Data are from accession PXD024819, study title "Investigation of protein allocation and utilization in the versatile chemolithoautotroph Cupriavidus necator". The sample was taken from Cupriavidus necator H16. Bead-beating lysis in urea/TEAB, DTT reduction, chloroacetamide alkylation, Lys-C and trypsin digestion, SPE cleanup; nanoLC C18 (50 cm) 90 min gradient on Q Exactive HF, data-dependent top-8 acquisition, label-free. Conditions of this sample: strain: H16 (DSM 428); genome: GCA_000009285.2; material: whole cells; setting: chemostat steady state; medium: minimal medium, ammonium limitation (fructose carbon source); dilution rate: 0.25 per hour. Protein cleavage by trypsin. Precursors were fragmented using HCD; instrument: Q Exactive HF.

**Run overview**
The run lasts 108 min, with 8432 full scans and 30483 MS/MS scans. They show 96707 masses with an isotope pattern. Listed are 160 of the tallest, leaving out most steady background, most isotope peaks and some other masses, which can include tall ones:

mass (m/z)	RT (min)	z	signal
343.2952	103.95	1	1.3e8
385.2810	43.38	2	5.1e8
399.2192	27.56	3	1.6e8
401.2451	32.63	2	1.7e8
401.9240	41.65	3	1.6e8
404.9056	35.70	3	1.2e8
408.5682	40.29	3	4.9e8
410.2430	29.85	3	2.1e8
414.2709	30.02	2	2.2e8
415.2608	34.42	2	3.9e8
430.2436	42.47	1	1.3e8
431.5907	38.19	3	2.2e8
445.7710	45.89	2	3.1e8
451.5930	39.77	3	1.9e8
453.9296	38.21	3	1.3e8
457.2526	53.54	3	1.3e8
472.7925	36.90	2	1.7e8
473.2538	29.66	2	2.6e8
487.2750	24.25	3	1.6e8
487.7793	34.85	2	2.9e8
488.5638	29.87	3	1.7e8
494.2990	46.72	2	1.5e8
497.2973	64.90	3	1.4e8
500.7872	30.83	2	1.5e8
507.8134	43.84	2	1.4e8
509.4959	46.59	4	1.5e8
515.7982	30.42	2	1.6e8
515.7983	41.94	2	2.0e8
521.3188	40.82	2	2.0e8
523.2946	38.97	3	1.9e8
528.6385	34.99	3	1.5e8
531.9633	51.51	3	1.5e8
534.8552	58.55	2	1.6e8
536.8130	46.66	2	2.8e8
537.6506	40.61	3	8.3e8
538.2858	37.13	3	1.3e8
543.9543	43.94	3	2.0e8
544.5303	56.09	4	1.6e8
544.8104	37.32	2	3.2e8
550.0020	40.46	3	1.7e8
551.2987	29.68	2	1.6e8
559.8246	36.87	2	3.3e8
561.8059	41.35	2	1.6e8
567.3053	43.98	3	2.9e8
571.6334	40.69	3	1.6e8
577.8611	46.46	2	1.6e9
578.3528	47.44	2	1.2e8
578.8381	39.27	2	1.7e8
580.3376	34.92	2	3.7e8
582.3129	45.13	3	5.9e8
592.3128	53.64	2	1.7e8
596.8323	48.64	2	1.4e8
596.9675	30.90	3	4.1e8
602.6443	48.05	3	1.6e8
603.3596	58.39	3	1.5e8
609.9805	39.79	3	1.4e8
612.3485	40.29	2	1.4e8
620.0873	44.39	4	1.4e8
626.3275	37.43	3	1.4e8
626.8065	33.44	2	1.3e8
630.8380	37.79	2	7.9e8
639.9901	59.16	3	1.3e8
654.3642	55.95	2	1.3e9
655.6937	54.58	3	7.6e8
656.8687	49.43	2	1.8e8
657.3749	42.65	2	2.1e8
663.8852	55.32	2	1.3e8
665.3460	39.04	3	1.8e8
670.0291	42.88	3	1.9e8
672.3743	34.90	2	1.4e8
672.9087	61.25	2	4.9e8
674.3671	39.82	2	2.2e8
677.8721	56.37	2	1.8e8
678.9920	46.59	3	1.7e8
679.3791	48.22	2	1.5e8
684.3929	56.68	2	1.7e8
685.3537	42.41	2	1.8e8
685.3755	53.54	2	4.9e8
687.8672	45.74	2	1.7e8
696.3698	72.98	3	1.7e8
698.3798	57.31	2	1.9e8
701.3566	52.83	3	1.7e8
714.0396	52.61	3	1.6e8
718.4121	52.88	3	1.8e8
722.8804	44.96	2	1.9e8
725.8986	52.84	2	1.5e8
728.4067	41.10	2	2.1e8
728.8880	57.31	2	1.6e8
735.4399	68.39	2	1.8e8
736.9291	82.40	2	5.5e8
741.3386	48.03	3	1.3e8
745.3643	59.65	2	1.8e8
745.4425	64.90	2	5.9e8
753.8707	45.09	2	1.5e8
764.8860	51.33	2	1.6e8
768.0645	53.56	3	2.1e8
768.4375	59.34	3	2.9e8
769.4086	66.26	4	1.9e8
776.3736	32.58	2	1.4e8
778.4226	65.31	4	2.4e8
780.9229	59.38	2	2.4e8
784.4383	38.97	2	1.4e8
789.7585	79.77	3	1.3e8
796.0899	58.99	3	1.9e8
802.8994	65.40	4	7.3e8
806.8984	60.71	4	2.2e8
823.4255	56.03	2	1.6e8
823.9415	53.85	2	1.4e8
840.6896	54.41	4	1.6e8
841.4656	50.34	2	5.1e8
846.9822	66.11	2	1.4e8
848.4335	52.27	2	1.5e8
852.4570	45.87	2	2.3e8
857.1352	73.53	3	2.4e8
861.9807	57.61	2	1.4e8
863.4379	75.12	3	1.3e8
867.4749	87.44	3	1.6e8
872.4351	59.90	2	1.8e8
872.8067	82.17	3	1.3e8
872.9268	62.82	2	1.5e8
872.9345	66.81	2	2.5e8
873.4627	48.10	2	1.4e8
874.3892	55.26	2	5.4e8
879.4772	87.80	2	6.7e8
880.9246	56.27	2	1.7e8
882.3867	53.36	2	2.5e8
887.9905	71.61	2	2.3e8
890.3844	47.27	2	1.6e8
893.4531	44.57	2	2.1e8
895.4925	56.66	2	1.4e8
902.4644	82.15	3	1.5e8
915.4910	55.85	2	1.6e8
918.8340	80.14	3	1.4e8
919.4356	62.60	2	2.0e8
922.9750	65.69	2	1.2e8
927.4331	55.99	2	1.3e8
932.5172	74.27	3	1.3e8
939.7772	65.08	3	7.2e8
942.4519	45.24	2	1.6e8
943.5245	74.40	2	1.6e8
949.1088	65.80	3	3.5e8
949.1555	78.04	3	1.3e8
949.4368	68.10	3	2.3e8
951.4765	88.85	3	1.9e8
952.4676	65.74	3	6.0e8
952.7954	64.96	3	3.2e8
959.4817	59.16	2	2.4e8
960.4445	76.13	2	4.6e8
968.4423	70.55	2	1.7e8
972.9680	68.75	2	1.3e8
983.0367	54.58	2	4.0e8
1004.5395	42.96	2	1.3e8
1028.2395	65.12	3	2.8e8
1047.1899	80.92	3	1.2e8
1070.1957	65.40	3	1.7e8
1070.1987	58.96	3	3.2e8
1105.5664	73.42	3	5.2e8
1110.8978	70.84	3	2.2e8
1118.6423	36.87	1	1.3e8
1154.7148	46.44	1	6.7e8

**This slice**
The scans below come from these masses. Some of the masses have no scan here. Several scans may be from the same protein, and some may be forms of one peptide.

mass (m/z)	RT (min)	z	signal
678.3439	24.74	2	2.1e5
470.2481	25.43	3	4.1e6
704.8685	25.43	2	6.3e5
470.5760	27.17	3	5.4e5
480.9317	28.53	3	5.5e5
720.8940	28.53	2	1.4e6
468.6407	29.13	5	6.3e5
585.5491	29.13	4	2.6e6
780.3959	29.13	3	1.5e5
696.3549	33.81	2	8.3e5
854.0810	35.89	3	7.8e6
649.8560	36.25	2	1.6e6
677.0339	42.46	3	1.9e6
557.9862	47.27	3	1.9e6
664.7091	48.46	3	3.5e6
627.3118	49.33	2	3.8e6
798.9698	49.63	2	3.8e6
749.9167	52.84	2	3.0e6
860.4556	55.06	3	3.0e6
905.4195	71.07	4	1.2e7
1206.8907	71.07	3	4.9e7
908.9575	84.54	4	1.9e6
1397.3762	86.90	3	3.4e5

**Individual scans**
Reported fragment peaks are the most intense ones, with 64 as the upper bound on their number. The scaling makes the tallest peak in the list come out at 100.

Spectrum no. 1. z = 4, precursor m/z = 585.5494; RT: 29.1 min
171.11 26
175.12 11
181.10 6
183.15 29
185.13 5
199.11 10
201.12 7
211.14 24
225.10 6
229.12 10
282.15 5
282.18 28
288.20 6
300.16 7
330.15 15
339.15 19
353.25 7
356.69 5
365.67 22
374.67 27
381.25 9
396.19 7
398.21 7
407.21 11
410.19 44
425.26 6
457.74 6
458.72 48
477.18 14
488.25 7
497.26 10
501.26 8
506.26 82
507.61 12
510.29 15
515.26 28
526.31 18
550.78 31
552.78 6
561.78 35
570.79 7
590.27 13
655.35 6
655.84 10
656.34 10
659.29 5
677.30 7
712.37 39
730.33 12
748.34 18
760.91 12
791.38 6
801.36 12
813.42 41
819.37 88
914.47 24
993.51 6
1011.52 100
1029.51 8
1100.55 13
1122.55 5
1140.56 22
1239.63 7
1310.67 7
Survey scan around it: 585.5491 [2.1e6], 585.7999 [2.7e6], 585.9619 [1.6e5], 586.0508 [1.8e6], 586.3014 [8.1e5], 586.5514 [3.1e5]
Fragment ions:
- 171.11: int AV
- 175.12: y1+
- 181.10: int PT-H2O
- 183.15: int PL-CO
- 185.13: int LA
- 199.11: int PT
- 201.12: int LS
- 211.14: int PL
- 225.10: b2+
- 229.12: int VE
- 282.15: int AVE-H2O
- 282.18: int APL
- 288.20: y2+
- 300.16: int AVE
- 330.15: b6-H2O++
- 339.15: b6++
- 356.69: y6++
- 365.67: b7-H2O++
- 374.67: b7++
- 381.25: int PLAV
- 398.21: y7-H2O++
- 407.21: y7++
- 410.19: b8++
- 425.26: y3+
- 457.74: y8++
- 458.72: b9++
- 477.18: b4+
- 497.26: y9-H2O++
- 506.26: y9++
- 507.61: y14+++
- 510.29: int PLAVE
- 515.26: b10++
- 526.31: y4+
- 550.78: b11++
- 561.78: y10-H2O++
- 570.79: y10++
- 590.27: b5+
- 655.35: y5+
- 655.84: y12++
- 656.34: y12++ isotope
- 659.29: b6-H2O+
- 677.30: b6+
- 712.37: y6+
- 730.33: b7-H2O+
- 748.34: b7+
- 760.91: y14++
- 791.38: a8+
- 801.36: b8-H2O+
- 813.42: y7+
- 819.37: b8+
- 914.47: y8+
- 993.51: y9-H2O+
- 1011.52: y9+
- 1029.51: b10+
- 1100.55: b11+
- 1122.55: y10-H2O+
- 1140.56: y10+
- 1239.63: y11+
- 1310.67: y12+
Potential peptides:
1. SHDHLSAAPLAVEPTTGETHLR (confidence 99%)

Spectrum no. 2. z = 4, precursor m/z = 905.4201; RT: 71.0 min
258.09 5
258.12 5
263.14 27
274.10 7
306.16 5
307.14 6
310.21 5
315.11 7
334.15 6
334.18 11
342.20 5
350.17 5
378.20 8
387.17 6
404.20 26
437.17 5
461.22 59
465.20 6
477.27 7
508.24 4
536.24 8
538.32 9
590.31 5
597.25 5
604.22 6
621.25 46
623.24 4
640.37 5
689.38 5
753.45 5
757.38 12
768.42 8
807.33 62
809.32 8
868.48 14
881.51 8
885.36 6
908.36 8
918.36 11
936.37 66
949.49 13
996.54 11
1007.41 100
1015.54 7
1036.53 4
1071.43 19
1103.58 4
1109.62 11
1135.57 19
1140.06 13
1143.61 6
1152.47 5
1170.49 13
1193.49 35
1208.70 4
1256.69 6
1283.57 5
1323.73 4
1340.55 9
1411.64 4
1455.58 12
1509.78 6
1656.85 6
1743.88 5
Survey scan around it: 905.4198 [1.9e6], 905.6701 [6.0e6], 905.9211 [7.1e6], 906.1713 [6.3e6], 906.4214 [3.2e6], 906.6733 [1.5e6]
Fragment ions:
- 258.09: int PC(+57.02)
- 258.12: int WA
- 263.14: b2+
- 274.10: int SDA
- 306.16: int FW-CO
- 307.14: y2+
- 310.21: int PVL
- 315.11: int C(+57.02)GP
- 334.15: int FW
- 342.20: int LLD
- 350.17: b3+
- 387.17: y3-NH3+
- 404.20: y3+
- 461.22: y4+
- 465.20: b4+
- 508.24: a5+
- 536.24: b5+
- 538.32: int PVLLD
- 597.25: y9++
- 604.22: y5-NH3+
- 621.25: y5+
- 807.33: y6+
- 885.36: b8+
- 918.36: y7-H2O+
- 936.37: y7+
- 1007.41: y8+
- 1071.43: b10+
- 1140.06: b21++
- 1170.49: b11+
- 1193.49: y9+
- 1283.57: b12+
- 1340.55: y10+
- 1411.64: b13+
- 1455.58: y11+
Potential peptides:
1. YVSDASFDADVLQSDKPVLLDFWAEWC(+57.02)GPC(+57.02)K (confidence 99%)

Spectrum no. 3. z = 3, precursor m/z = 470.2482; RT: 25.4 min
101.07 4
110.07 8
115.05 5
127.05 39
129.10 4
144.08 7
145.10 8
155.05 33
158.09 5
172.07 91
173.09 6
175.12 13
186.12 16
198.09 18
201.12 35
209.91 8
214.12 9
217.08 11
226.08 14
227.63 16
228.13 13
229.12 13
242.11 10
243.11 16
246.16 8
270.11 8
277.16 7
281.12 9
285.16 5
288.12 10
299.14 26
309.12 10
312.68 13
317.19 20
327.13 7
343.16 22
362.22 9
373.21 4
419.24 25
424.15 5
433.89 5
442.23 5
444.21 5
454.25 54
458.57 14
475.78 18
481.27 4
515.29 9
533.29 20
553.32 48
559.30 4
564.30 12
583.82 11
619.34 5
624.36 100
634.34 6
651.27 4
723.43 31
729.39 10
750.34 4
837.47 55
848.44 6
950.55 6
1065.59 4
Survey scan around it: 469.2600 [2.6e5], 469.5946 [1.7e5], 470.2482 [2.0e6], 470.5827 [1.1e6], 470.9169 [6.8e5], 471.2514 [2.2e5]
Fragment ions:
- 110.07: immonium H
- 144.08: a2+
- 145.10: int AT-CO
- 155.05: b2-NH3+
- 158.09: y1-NH3+
- 172.07: b2+
- 173.09: int AT
- 175.12: y1+
- 186.12: int NV-CO
- 201.12: int DI-CO
- 214.12: int NV
- 217.08: int TD
- 226.08: b3-NH3+
- 227.63: y4++
- 228.13: int IN
- 229.12: int DI
- 243.11: b3+
- 246.16: y2+
- 270.11: int ATD-H2O
- 277.16: y5++
- 285.16: int NVA
- 288.12: int ATD
- 312.68: y6++
- 317.19: y3+
- 327.13: b4-NH3+
- 343.16: int DIN
- 362.22: y7++
- 419.24: y8++
- 442.23: int DINV
- 444.21: int TDIN
- 454.25: y4+
- 475.78: y9++
- 533.29: y10++
- 553.32: y5+
- 583.82: y11++
- 619.34: y12++
- 624.36: y6+
- 723.43: y7+
- 837.47: y8+
- 950.55: y9+
- 1065.59: y10+
Potential peptides:
1. GNATDINVAVHAAR (confidence 99%)

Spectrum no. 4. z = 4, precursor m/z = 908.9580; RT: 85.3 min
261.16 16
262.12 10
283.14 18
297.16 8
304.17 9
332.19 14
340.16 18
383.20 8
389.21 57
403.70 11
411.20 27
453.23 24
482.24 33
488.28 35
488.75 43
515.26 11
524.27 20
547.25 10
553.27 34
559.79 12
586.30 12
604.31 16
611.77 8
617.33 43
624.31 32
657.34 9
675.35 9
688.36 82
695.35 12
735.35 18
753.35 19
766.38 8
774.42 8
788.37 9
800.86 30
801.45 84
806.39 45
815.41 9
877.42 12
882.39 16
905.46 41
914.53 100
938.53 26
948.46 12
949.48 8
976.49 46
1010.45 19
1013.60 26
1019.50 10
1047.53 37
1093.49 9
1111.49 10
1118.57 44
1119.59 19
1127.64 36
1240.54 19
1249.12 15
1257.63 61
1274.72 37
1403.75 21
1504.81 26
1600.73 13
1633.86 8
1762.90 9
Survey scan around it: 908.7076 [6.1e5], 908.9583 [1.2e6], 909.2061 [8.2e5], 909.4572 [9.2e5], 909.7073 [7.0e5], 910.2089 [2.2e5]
Fragment ions: none made
Potential peptides: no peptide assigned

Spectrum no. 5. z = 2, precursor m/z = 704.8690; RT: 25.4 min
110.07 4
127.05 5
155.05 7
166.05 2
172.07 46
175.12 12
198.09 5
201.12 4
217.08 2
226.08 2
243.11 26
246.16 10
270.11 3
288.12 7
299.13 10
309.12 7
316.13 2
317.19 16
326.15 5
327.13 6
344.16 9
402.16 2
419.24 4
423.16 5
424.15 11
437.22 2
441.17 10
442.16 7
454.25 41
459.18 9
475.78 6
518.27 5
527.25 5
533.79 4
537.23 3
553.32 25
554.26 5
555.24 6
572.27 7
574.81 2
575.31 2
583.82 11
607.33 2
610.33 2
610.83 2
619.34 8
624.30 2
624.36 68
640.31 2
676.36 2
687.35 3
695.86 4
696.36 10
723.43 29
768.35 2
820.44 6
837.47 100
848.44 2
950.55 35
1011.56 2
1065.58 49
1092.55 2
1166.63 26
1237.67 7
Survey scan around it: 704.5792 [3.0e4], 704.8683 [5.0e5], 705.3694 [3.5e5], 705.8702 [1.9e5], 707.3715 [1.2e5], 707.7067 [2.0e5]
The same neutral mass as scan 3, at another charge and at about the same time. The peaks in common include scan 3's y7+, y8+, y8++, y9+, y9++, y10+, y11++ and y12++.
Fragment ions:
- 110.07: immonium H
- 155.05: b2-NH3+
- 172.07: b2+
- 175.12: y1+
- 217.08: int TD
- 226.08: b3-NH3+
- 243.11: b3+
- 246.16: y2+
- 270.11: int ATD-H2O
- 288.12: int ATD
- 317.19: y3+
- 326.15: b4-H2O+
- 327.13: b4-NH3+
- 344.16: b4+
- 402.16: int NATD
- 419.24: y8++
- 437.22: y4-NH3+
- 441.17: b5-H2O+
- 442.16: b5-NH3+
- 454.25: y4+
- 459.18: b5+
- 475.78: y9++
- 553.32: y5+
- 554.26: b6-H2O+
- 555.24: b6-NH3+
- 572.27: b6+
- 574.81: y11-H2O++
- 575.31: y11-NH3++
- 583.82: y11++
- 607.33: y6-NH3+
- 610.33: y12-H2O++
- 610.83: y12-NH3++
- 619.34: y12++
- 624.36: y6+
- 676.36: y13++
- 695.86: p-H2O++
- 696.36: p-NH3++
- 723.43: y7+
- 768.35: b8-NH3+
- 820.44: y8-NH3+
- 837.47: y8+
- 950.55: y9+
- 1065.58: y10+
- 1092.55: b11+
- 1166.63: y11+
- 1237.67: y12+
Potential peptides:
1. GNATDINVAVHAAR (confidence 99%)

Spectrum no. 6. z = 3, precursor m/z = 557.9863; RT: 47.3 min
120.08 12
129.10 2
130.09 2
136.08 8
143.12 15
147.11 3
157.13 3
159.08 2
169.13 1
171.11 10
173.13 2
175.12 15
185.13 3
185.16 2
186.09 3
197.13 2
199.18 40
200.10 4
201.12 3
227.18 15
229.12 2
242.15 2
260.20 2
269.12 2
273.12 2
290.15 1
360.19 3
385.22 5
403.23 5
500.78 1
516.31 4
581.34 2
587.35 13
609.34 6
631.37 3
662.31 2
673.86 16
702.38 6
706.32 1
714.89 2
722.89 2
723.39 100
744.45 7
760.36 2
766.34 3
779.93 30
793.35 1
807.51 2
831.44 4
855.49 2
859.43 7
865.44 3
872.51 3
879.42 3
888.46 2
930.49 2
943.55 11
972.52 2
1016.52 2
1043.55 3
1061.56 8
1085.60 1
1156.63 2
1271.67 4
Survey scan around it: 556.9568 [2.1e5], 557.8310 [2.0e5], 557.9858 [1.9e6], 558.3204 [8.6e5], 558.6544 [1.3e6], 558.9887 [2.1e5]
Fragment ions:
- 136.08: immonium Y
- 157.13: int AL-CO
- 169.13: int PV-CO
- 175.12: y1+
- 185.13: int AL
- 197.13: int PV
- 199.18: a2+
- 201.12: int VE-CO
- 227.18: b2+
- 229.12: int VE
- 273.12: y2-NH3+
- 290.15: y2+
- 360.19: int PVY
- 385.22: y3-H2O+
- 403.23: y3+
- 516.31: y4+
- 587.35: y5+
- 609.34: y10++
- 673.86: y11++
- 702.38: y6+
- 723.39: y12++
- 779.93: y13++
- 807.51: b7+
- 865.44: y7+
- 1043.55: y9-H2O+
- 1061.56: y9+
- 1085.60: b9+
- 1156.63: b10+
Potential peptides:
1. LLVERPVYDALLDR (confidence 99%)

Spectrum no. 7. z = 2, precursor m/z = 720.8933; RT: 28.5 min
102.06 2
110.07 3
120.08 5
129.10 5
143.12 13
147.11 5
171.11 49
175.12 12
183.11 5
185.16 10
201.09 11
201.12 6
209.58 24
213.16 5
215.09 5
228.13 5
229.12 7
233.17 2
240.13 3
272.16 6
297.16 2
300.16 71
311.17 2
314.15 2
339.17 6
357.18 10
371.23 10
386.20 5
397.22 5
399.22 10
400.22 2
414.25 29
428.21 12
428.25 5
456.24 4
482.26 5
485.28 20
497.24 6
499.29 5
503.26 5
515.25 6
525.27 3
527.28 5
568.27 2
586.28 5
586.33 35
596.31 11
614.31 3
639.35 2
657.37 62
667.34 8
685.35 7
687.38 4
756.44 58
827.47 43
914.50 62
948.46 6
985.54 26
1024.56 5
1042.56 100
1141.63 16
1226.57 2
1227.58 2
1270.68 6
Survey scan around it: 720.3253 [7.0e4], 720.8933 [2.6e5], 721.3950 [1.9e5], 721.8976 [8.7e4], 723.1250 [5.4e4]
Fragment ions:
- 102.06: immonium E
- 143.12: a2+
- 171.11: b2+
- 175.12: y1+
- 201.09: int AE
- 201.12: int EV-CO
- 228.13: int VGA
- 229.12: int EV
- 240.13: int APA
- 272.16: a3+
- 300.16: b3+
- 311.17: int APAA
- 357.18: int AEVG
- 371.23: a4+
- 397.22: y4-NH3+
- 399.22: b4+
- 414.25: y4+
- 428.25: a5+
- 456.24: b5+
- 485.28: y5+
- 499.29: a6+
- 527.28: b6+
- 586.33: y6+
- 596.31: b7-H2O+
- 614.31: b7+
- 657.37: y7+
- 667.34: b8-H2O+
- 685.35: b8+
- 756.44: y8+
- 827.47: y9+
- 914.50: y10+
- 985.54: y11+
- 1024.56: y12-H2O+
- 1042.56: y12+
- 1141.63: y13+
- 1270.68: y14+
Potential peptides:
1. VAEVGASAVATAPAAR (confidence 99%)

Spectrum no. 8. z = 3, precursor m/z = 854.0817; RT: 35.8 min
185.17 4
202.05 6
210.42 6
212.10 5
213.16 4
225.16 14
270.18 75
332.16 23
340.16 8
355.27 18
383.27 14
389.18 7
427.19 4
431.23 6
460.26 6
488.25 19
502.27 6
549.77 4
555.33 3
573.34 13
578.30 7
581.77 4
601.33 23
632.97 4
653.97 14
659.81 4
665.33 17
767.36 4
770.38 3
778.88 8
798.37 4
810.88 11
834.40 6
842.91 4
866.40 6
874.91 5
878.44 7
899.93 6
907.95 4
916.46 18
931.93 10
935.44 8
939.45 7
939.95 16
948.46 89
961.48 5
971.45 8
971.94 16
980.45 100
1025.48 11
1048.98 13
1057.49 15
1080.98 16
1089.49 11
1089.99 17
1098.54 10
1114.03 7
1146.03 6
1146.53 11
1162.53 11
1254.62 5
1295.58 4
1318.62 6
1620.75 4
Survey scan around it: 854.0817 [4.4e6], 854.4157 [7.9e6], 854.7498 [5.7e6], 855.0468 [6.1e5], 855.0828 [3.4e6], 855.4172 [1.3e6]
Fragment ions: none made
Potential peptides: no confident match

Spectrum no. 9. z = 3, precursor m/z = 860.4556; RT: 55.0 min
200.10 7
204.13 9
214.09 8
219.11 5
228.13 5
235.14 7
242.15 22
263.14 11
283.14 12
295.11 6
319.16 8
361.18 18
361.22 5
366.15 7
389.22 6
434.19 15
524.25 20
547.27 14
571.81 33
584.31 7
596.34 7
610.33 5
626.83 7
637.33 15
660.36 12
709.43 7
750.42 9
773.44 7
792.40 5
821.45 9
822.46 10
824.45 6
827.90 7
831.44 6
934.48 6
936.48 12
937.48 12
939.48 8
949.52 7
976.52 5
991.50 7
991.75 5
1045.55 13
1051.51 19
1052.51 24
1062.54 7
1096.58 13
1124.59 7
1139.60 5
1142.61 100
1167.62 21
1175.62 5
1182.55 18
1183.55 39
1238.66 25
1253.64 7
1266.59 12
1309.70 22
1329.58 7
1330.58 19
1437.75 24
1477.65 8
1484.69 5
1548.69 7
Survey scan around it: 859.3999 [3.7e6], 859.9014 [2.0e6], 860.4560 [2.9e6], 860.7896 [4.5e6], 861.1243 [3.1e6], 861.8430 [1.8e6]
Fragment ions:
- 200.10: int AQ
- 204.13: y2+
- 219.11: int FA
- 235.14: a2+
- 263.14: b2+
- 283.14: int QPG
- 319.16: y3+
- 434.19: y4+
- 547.27: y5+
- 571.81: y11++
- 584.31: b10++
- 596.34: int PGQSLL
- 610.33: b5+
- 626.83: y12-H2O++
- 660.36: y6+
- 773.44: y7+
- 949.52: b8+
- 1045.55: y10+
- 1096.58: b9+
- 1124.59: y11-H2O+
- 1142.61: y11+
- 1167.62: b10+
- 1238.66: b11+
- 1253.64: y12-NH3+
- 1309.70: b12+
- 1437.75: b13+
Potential peptides:
1. VYLPHPELFAAAQPGQSLLIDDGK (confidence 99%)
Likely also present: AVAFM(+15.99)MDDALLYGER, charge 2, m/z 859.40; its peaks: b3+ 242.15, y3+ 361.18, b4+ 389.22, y4+ 524.25, y5+ 637.33, y6+ 750.42, y7+ 821.45, y8+ 936.48, y9+ 1051.51, y10+ 1182.55, y11+ 1329.58

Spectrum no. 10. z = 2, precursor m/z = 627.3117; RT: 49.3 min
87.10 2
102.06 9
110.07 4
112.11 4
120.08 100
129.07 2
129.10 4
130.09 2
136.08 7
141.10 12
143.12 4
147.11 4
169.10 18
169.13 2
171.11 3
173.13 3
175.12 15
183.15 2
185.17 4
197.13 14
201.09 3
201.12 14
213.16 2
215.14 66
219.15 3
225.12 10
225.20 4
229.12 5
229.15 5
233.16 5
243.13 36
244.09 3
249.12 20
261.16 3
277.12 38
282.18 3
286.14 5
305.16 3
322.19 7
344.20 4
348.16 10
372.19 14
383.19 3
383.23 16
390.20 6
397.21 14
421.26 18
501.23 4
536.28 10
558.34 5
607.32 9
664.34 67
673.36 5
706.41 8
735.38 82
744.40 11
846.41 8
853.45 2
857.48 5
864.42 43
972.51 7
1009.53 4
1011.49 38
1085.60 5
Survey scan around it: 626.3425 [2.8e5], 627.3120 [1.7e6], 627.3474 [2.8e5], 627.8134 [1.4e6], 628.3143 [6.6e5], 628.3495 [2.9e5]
Fragment ions:
- 102.06: a1+
- 120.08: immonium F
- 129.07: int AG
- 175.12: y1+
- 201.09: int EA
- 215.14: a2+
- 225.12: b2-H2O+
- 233.16: int LF-CO
- 243.13: b2+
- 244.09: int GAD
- 249.12: int FE-CO
- 261.16: int LF
- 277.12: int FE
- 286.14: int ADV
- 305.16: y2-NH3+
- 322.19: y2+
- 348.16: int FEA
- 372.19: b3-H2O+
- 390.20: b3+
- 421.26: y3+
- 501.23: b4-H2O+
- 536.28: y4+
- 607.32: y5+
- 664.34: y6+
- 735.38: y7+
- 846.41: y8-H2O+
- 864.42: y8+
- 1011.49: y9+
Potential peptides:
1. ELFEAGADVFR (confidence 99%)

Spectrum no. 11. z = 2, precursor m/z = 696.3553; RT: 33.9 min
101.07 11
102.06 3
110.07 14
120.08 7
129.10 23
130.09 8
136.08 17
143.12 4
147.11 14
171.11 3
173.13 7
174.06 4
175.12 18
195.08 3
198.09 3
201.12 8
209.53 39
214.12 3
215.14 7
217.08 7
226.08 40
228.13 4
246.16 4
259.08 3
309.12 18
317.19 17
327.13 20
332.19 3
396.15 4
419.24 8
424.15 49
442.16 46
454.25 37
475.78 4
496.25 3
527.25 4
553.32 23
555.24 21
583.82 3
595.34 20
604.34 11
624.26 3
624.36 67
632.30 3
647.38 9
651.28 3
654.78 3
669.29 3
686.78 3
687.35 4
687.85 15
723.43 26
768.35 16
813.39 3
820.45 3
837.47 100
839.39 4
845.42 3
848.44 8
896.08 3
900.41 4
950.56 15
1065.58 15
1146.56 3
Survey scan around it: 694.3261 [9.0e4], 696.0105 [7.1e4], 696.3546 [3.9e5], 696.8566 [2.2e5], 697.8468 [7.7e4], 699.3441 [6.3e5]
Relative to scan 3, this peptide measures about 17.03 Da lighter. The peaks in common include that scan's y6+, y7+, y8+, y8++, y9+, y9++, y10+ and y11++. Shifted by that mass: scan 3's b3+ to 226.08.
Fragment ions:
- 110.07: immonium H
- 143.12: int VA-CO
- 171.11: int VA
- 175.12: y1+
- 198.09: a3+
- 214.12: int NV
- 217.08: int TD
- 226.08: b3+
- 228.13: int IN
- 246.16: y2+
- 309.12: b4-H2O+
- 317.19: y3+
- 327.13: b4+
- 419.24: y8++
- 424.15: b5-H2O+
- 442.16: b5+
- 454.25: y4+
- 475.78: y9++
- 527.25: a6+
- 553.32: y5+
- 555.24: b6+
- 583.82: y11++
- 624.36: y6+
- 651.28: b7-H2O+
- 669.29: b7+
- 687.35: p-H2O++
- 687.85: p-NH3++
- 723.43: y7+
- 768.35: b8+
- 820.45: y8-NH3+
- 837.47: y8+
- 839.39: b9+
- 950.56: y9+
- 1065.58: y10+
- 1146.56: b12+
Potential peptides:
1. GN(-17.03)ATDINVAVHAAR (confidence 70%)
2. other (confidence 30%)

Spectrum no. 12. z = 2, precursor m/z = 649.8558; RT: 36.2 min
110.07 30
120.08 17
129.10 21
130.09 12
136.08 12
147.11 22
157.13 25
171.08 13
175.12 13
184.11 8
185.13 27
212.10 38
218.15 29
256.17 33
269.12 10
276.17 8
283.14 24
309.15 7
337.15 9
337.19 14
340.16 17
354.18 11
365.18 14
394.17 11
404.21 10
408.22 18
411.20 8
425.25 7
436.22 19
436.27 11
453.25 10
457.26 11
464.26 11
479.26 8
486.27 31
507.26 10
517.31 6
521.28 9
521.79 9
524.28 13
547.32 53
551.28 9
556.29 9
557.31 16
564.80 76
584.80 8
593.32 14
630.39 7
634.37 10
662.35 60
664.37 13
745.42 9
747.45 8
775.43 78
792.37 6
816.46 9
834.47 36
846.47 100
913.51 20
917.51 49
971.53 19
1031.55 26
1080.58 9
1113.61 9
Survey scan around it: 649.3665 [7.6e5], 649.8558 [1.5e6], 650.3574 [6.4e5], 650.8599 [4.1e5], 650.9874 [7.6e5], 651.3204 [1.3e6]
Fragment ions:
- 157.13: int AL-CO
- 175.12: y1+
- 184.11: int PN-CO
- 185.13: int AL
- 212.10: int PN
- 256.17: int AAL
- 269.12: int GPN
- 276.17: y2+
- 283.14: int PNA
- 340.16: int GPNA
- 354.18: int PNAA
- 365.18: b4-NH3+
- 425.25: a5+
- 436.22: b5-NH3+
- 453.25: b5+
- 507.26: b6-NH3+
- 524.28: b6+
- 547.32: y5+
- 556.29: y11-NH3++
- 564.80: y11++
- 584.80: y12-NH3++
- 593.32: y12++
- 662.35: y6+
- 775.43: y7+
- 846.47: y8+
- 917.51: y9+
- 1031.55: y10+
Potential peptides:
1. LGPNAALDGTITR (confidence 99%)

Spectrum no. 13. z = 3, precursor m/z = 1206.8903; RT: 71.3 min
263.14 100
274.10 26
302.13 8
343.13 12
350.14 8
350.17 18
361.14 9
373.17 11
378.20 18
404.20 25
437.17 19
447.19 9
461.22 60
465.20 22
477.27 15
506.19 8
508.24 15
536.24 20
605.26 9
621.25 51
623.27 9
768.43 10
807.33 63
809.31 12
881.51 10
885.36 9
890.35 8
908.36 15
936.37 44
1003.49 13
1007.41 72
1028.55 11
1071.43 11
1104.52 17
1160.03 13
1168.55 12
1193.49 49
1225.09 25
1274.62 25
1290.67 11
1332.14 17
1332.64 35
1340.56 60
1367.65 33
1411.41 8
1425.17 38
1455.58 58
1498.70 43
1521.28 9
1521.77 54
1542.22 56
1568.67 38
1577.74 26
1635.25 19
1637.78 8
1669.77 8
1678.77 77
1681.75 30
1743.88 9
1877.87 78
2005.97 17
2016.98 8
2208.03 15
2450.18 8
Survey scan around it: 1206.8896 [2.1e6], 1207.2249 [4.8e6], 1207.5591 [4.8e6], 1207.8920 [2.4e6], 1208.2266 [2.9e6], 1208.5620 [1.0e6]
Same neutral mass as scan 2, in a different charge state and at about the same time. The peaks in common include that scan's y4+, y5+, y6+, y7+, y8+, y9+, y10+ and y11+.
Fragment ions:
- 263.14: b2+
- 274.10: int SDA
- 302.13: int VSD
- 350.14: int SFD
- 350.17: b3+
- 361.14: int SDAS
- 373.17: int VSDA
- 404.20: y3+
- 447.19: b4-H2O+
- 461.22: y4+
- 465.20: b4+
- 508.24: a5+
- 536.24: b5+
- 621.25: y5+
- 623.27: b6+
- 807.33: y6+
- 885.36: b8+
- 936.37: y7+
- 1003.49: y16++
- 1007.41: y8+
- 1071.43: b10+
- 1104.52: y18++
- 1160.03: y19-NH3++
- 1168.55: y19++
- 1193.49: y9+
- 1225.09: y20++
- 1274.62: y21++
- 1332.14: y22++
- 1332.64: y22++ isotope
- 1340.56: y10+
- 1367.65: y23++
- 1425.17: y24++
- 1455.58: y11+
- 1498.70: y25++
- 1542.22: y26++
- 1568.67: y12+
- 1577.74: y27++
- 1635.25: y28++
- 1669.77: y29-H2O++
- 1678.77: y29++
- 1681.75: y13+
- 1877.87: y15+
- 2005.97: y16+
- 2208.03: y18+
Potential peptides:
1. YVSDASFDADVLQSDKPVLLDFWAEWC(+57.02)GPC(+57.02)K (confidence 99%)

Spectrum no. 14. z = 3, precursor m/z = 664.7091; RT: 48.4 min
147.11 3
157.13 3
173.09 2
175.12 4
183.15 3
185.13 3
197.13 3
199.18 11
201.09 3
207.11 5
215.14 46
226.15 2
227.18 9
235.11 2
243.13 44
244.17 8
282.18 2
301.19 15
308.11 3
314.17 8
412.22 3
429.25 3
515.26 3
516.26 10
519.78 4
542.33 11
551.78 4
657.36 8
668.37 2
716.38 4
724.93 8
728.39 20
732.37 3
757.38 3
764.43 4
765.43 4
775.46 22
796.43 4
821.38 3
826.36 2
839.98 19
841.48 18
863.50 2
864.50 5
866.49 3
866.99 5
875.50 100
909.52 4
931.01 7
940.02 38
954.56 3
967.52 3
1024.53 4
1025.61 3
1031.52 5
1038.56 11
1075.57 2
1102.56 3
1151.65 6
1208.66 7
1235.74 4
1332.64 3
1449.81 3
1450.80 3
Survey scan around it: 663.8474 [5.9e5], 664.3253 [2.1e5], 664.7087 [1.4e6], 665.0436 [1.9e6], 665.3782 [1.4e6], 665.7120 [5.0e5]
Fragment ions:
- 147.11: y1+
- 157.13: int IA-CO
- 173.09: int EA-CO
- 185.13: int IA
- 199.18: int IL-CO
- 201.09: int EA
- 215.14: a2+
- 226.15: y2-H2O+
- 227.18: int IL
- 243.13: b2+
- 244.17: y2+
- 282.18: int PIA
- 301.19: y3+
- 314.17: b3+
- 412.22: y4-NH3+
- 429.25: y4+
- 519.78: b10++
- 542.33: y5+
- 657.36: y6+
- 724.93: y14++
- 728.39: y7+
- 757.38: b7+
- 775.46: y15++
- 839.98: y16++
- 841.48: y8+
- 866.49: y17-H2O++
- 866.99: y17-NH3++
- 875.50: y17++
- 931.01: y18-H2O++
- 940.02: y18++
- 954.56: y9+
- 967.52: b9+
- 1038.56: b10+
- 1151.65: b11+
- 1235.74: y12+
- 1450.80: b14+
Potential peptides:
1. IEAETGRPIAILADLQGPK (confidence 99%)

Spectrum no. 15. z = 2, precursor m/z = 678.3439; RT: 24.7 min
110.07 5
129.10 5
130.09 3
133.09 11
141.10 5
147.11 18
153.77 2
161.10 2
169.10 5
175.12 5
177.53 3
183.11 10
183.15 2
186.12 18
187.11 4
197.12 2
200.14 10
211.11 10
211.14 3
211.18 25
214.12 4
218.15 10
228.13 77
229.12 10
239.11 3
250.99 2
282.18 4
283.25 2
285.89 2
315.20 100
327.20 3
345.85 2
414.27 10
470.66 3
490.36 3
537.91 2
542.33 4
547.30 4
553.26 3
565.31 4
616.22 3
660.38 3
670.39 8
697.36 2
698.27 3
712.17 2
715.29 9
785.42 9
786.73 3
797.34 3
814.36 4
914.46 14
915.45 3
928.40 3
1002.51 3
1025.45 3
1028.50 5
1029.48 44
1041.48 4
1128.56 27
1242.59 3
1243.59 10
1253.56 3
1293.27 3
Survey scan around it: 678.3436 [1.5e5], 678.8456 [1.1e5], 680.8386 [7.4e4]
Fragment ions:
- 129.10: y1-H2O+
- 130.09: y1-NH3+
- 141.10: int PA-CO
- 147.11: y1+
- 169.10: int PA
- 186.12: int NV-CO
- 200.14: a2+
- 211.11: b2-NH3+
- 214.12: int NV
- 218.15: y2+
- 228.13: b2+
- 315.20: y3+
- 327.20: b3+
- 414.27: y4+
- 542.33: y5+
- 553.26: b5-H2O+
- 670.39: y6+
- 785.42: y7+
- 797.34: b7-NH3+
- 814.36: b7+
- 914.46: y8+
- 1029.48: y9+
- 1041.48: b9+
- 1128.56: y10+
- 1242.59: y11+
Potential peptides:
1. INVDEN(+0.98)QQVPAK (confidence 98%)

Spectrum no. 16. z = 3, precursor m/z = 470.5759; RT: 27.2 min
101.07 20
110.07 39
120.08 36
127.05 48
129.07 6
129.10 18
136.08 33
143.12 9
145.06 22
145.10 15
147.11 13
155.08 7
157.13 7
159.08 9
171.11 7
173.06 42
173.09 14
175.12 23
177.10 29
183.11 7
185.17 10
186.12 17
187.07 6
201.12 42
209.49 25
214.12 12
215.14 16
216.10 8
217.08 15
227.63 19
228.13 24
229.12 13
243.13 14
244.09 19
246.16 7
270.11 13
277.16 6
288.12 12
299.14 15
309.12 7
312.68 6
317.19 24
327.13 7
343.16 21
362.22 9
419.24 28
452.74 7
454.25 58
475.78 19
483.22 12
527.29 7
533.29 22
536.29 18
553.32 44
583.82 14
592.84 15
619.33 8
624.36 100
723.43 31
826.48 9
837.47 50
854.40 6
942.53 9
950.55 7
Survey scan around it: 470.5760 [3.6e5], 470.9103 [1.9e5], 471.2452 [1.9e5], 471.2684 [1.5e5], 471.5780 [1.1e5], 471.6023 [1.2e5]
Relative to scan 5, the neutral mass is about 0.98 Da heavier. Recurring here: that scan's y6+, y7+, y8+, y8++, y9+, y9++, y11++ and y12++. Shifted by that mass: that scan's b2+ to 173.06, b3+ to 244.09.
Fragment ions:
- 110.07: immonium H
- 143.12: int VA-CO
- 145.06: a2+
- 145.10: int AT-CO
- 155.08: int AT-H2O
- 159.08: int N(+0.98)A-CO
- 171.11: int VA
- 173.06: b2+
- 173.09: int AT
- 175.12: y1+
- 186.12: int NV-CO
- 187.07: int N(+0.98)A
- 201.12: int DI-CO
- 214.12: int NV
- 216.10: a3+
- 217.08: int TD
- 227.63: y4++
- 228.13: int IN
- 229.12: int DI
- 244.09: b3+
- 246.16: y2+
- 270.11: int N(+0.98)AT-H2O
- 277.16: y5++
- 288.12: int N(+0.98)AT
- 312.68: y6++
- 317.19: y3+
- 327.13: b4-H2O+
- 343.16: int DIN
- 362.22: y7++
- 419.24: y8++
- 454.25: y4+
- 475.78: y9++
- 533.29: y10++
- 536.29: y5-NH3+
- 553.32: y5+
- 583.82: y11++
- 619.33: y12++
- 624.36: y6+
- 723.43: y7+
- 837.47: y8+
- 950.55: y9+
Potential peptides:
1. GN(+0.98)ATDINVAVHAAR (confidence 98%)

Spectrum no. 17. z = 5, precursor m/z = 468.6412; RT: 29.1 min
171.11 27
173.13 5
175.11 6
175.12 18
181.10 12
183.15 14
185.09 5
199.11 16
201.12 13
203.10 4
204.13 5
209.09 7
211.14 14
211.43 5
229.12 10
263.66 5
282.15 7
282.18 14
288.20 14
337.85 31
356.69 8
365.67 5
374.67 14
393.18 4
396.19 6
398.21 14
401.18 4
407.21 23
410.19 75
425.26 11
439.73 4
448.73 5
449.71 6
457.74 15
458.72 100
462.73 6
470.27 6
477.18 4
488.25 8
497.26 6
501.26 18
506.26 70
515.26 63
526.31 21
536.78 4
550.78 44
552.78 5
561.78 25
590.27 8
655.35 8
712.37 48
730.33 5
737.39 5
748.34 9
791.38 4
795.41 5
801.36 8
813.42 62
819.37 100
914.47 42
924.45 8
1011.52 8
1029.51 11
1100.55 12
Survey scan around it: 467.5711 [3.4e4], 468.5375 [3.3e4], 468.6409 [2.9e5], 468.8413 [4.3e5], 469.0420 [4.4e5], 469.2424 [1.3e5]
The same neutral mass as scan 1, at another charge and at about the same time. Shared peaks include that scan's y6+, y6++, y7+, y7++, y8+, y8++, y9+ and y9++.
Fragment ions:
- 171.11: int AV
- 173.13: int LS-CO
- 175.11: int TT-CO
- 175.12: y1+
- 181.10: int PT-H2O
- 183.15: int PL-CO
- 185.09: int TT-H2O
- 199.11: int PT
- 201.12: int LS
- 203.10: int TT
- 211.14: int PL
- 229.12: int VE
- 263.66: y4++
- 282.18: int APL
- 288.20: y2+
- 337.85: y9+++
- 356.69: y6++
- 365.67: b7-H2O++
- 374.67: b7++
- 398.21: y7-H2O++
- 401.18: b8-H2O++
- 407.21: y7++
- 410.19: b8++
- 425.26: y3+
- 448.73: y8-H2O++
- 449.71: b9-H2O++
- 457.74: y8++
- 458.72: b9++
- 477.18: b4+
- 497.26: y9-H2O++
- 506.26: y9++
- 515.26: b10++
- 526.31: y4+
- 550.78: b11++
- 561.78: y10-H2O++
- 590.27: b5+
- 655.35: y5+
- 712.37: y6+
- 730.33: b7-H2O+
- 748.34: b7+
- 791.38: a8+
- 795.41: y7-H2O+
- 801.36: b8-H2O+
- 813.42: y7+
- 819.37: b8+
- 914.47: y8+
- 1011.52: y9+
- 1029.51: b10+
- 1100.55: b11+
Potential peptides:
1. SHDHLSAAPLAVEPTTGETHLR (confidence 99%)

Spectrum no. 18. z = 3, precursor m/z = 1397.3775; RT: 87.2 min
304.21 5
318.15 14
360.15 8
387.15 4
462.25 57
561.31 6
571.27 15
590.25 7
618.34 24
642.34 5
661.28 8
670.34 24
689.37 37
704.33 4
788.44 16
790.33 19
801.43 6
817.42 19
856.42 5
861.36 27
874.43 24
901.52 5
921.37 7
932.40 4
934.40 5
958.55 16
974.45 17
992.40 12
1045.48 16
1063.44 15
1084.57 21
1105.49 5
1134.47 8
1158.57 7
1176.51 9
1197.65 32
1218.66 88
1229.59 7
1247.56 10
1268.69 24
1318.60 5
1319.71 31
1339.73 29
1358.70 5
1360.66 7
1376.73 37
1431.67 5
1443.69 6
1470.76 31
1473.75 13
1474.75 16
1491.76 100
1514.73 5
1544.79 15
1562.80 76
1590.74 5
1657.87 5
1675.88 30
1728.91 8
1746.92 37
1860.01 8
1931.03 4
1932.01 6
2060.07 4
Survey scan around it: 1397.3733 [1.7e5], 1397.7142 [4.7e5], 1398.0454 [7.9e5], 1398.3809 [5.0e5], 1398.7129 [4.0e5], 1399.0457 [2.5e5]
Fragment ions:
- 360.15: int PFD
- 387.15: int QEE
- 462.25: y3+
- 561.31: y4+
- 571.27: b5+
- 590.25: int PFDTE
- 618.34: y5+
- 642.34: a6+
- 661.28: int PFDTEA
- 670.34: b6+
- 689.37: y6+
- 788.44: y7+
- 817.42: b7+
- 856.42: b8-H2O+
- 874.43: b8+
- 901.52: y8+
- 958.55: y9+
- 1084.57: b10+
- 1197.65: b11+
- 1218.66: y11+
- 1268.69: b12+
- 1319.71: y12+
- 1339.73: b13+
- 1376.73: y13+
- 1470.76: b14+
- 1473.75: y14-H2O+
- 1474.75: y14-H2O+ isotope
- 1491.76: y14+
- 1544.79: y15-H2O+
- 1562.80: y15+
- 1657.87: y16-H2O+
- 1675.88: y16+
- 1728.91: y17-H2O+
- 1746.92: y17+
- 1860.01: y18+
- 1931.03: y19+
- 2060.07: y20+
Potential peptides:
1. LAQEEVFGPLLAAMPFDTEAEAIALAN(+0.98)GTPYGLVAGVWTR (confidence 99%)

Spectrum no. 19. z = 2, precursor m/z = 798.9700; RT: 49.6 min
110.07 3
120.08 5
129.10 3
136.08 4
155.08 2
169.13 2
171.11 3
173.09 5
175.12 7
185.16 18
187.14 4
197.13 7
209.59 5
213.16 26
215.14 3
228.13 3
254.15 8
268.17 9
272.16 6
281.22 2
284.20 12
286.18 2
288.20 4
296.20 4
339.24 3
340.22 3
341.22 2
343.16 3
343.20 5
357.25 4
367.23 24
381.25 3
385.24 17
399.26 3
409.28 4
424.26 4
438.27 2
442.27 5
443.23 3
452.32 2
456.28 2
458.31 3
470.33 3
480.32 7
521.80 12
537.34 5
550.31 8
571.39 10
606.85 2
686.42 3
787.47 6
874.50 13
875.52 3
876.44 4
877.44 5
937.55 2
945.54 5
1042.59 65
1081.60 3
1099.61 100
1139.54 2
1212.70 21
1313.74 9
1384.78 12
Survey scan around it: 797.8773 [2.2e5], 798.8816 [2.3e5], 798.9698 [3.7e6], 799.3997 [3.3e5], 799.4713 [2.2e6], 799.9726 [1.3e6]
Fragment ions:
- 155.08: int GP
- 171.11: int VA
- 173.09: int AT
- 175.12: y1+
- 185.16: a2+
- 187.14: int TL-CO
- 197.13: int TL-H2O
- 213.16: b2+
- 215.14: int TL
- 254.15: int VAT-H2O
- 268.17: int LGP
- 272.16: int VAT
- 284.20: b3+
- 286.18: int ATL
- 288.20: y2+
- 343.20: int ATLG
- 357.25: a4+
- 367.23: b4-H2O+
- 385.24: b4+
- 458.31: y4+
- 480.32: b5-H2O+
- 521.80: y10++
- 537.34: b6-H2O+
- 550.31: y11++
- 571.39: y5+
- 606.85: y12++
- 686.42: y6+
- 787.47: y7+
- 874.50: y8+
- 945.54: y9+
- 1042.59: y10+
- 1081.60: y11-H2O+
- 1099.61: y11+
- 1212.70: y12+
- 1313.74: y13+
- 1384.78: y14+
Potential peptides:
1. IVATLGPASTDIAVIR (confidence 99%)

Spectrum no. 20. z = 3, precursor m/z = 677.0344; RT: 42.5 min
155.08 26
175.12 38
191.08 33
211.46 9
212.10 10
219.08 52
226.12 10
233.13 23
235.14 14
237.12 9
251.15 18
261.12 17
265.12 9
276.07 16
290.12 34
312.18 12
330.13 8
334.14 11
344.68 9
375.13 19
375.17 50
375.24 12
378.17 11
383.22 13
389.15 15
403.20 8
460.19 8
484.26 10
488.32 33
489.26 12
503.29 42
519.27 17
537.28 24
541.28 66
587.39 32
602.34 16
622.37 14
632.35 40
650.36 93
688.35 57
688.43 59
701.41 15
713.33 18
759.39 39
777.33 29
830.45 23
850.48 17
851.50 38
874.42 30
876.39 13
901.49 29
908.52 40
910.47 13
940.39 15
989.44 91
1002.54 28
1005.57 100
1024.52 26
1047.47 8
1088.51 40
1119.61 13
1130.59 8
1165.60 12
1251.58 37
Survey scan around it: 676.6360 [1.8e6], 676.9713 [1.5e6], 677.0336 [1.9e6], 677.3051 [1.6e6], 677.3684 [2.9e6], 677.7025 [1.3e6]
Fragment ions:
- 175.12: y1+
- 251.15: b2+
- 375.17: int PYN
- 375.24: y3+
- 488.32: y4+
- 503.29: y9++
- 519.27: b5-H2O+
- 537.28: b5+
- 587.39: y5+
- 622.37: a6+
- 632.35: b6-H2O+
- 650.36: b6+
- 688.43: y6+
- 851.50: y7+
- 908.52: y8+
- 910.47: b8+
- 1005.57: y9+
- 1024.52: b9+
- 1119.61: y10+
Potential peptides:
1. LHGQTIPYNPGYTVLTVR (confidence 99%)
Likely also present: STYTAEVLWQR, charge 2, m/z 677.34; its peaks: y3+ 489.26, y4+ 602.34, y5+ 701.41, y6+ 830.45, y7+ 901.49, y8+ 1002.54, y9+ 1165.60

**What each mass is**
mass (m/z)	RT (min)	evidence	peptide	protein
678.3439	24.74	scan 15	INVDEN(+0.98)QQVPAK	trxA
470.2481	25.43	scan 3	GNATDINVAVHAAR	Aldehyde dehydrogenase family protein (Q0KDM8)
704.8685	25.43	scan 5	GNATDINVAVHAAR	Aldehyde dehydrogenase family protein (Q0KDM8)
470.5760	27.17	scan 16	GN(+0.98)ATDINVAVHAAR	Aldehyde dehydrogenase family protein (Q0KDM8)
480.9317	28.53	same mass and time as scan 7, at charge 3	VAEVGASAVATAPAAR	pyk2
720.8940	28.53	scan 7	VAEVGASAVATAPAAR	pyk2
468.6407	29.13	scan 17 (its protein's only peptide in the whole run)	SHDHLSAAPLAVEPTTGETHLR	rpmF (rests on one peptide)
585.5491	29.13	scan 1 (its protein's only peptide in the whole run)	SHDHLSAAPLAVEPTTGETHLR	rpmF (rests on one peptide)
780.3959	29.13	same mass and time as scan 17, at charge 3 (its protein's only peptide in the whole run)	SHDHLSAAPLAVEPTTGETHLR	rpmF (rests on one peptide)
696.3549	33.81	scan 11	GN(-17.03)ATDINVAVHAAR (uncertain)	Aldehyde dehydrogenase family protein (Q0KDM8), if the peptide is right
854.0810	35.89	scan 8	no label	-
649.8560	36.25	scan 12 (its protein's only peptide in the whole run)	LGPNAALDGTITR	PHG297 (rests on one peptide)
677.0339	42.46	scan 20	LHGQTIPYNPGYTVLTVR	Aldehyde dehydrogenase family protein (Q0KDM8)
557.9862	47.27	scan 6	LLVERPVYDALLDR	Aldehyde dehydrogenase family protein (Q0KDM8)
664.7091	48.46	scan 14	IEAETGRPIAILADLQGPK	pyk2
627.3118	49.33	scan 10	ELFEAGADVFR	pyk2
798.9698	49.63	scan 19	IVATLGPASTDIAVIR	pyk2
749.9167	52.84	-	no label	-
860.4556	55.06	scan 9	VYLPHPELFAAAQPGQSLLIDDGK	pyk2
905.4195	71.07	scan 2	YVSDASFDADVLQSDKPVLLDFWAEWC(+57.02)GPC(+57.02)K	trxA
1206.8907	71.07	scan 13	YVSDASFDADVLQSDKPVLLDFWAEWC(+57.02)GPC(+57.02)K	trxA
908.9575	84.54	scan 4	no label	-
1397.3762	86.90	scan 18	LAQEEVFGPLLAAMPFDTEAEAIALAN(+0.98)GTPYGLVAGVWTR	Aldehyde dehydrogenase family protein (Q0KDM8)

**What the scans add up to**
- Scans 2, 13 and 15: 2 peptides of Thioredoxin (trxA, Q0K932). These scans cover residues 7-37 and 59-70 of its 108 residues.
- Scans 3, 5, 6, 16, 18 and 20: 4 peptides of Aldehyde dehydrogenase family protein (H16_A0745, Q0KDM8). These scans cover residues 37-50, 119-136, 287-300 and 376-415 of its 478 residues. Scan 11 may belong here too.
- Scans 7, 9, 10, 14 and 19: 5 peptides of Pyruvate kinase (pyk2, Q0K5R1). These scans cover residues 9-35, 56-74, 107-130 and 467-482 of its 487 residues.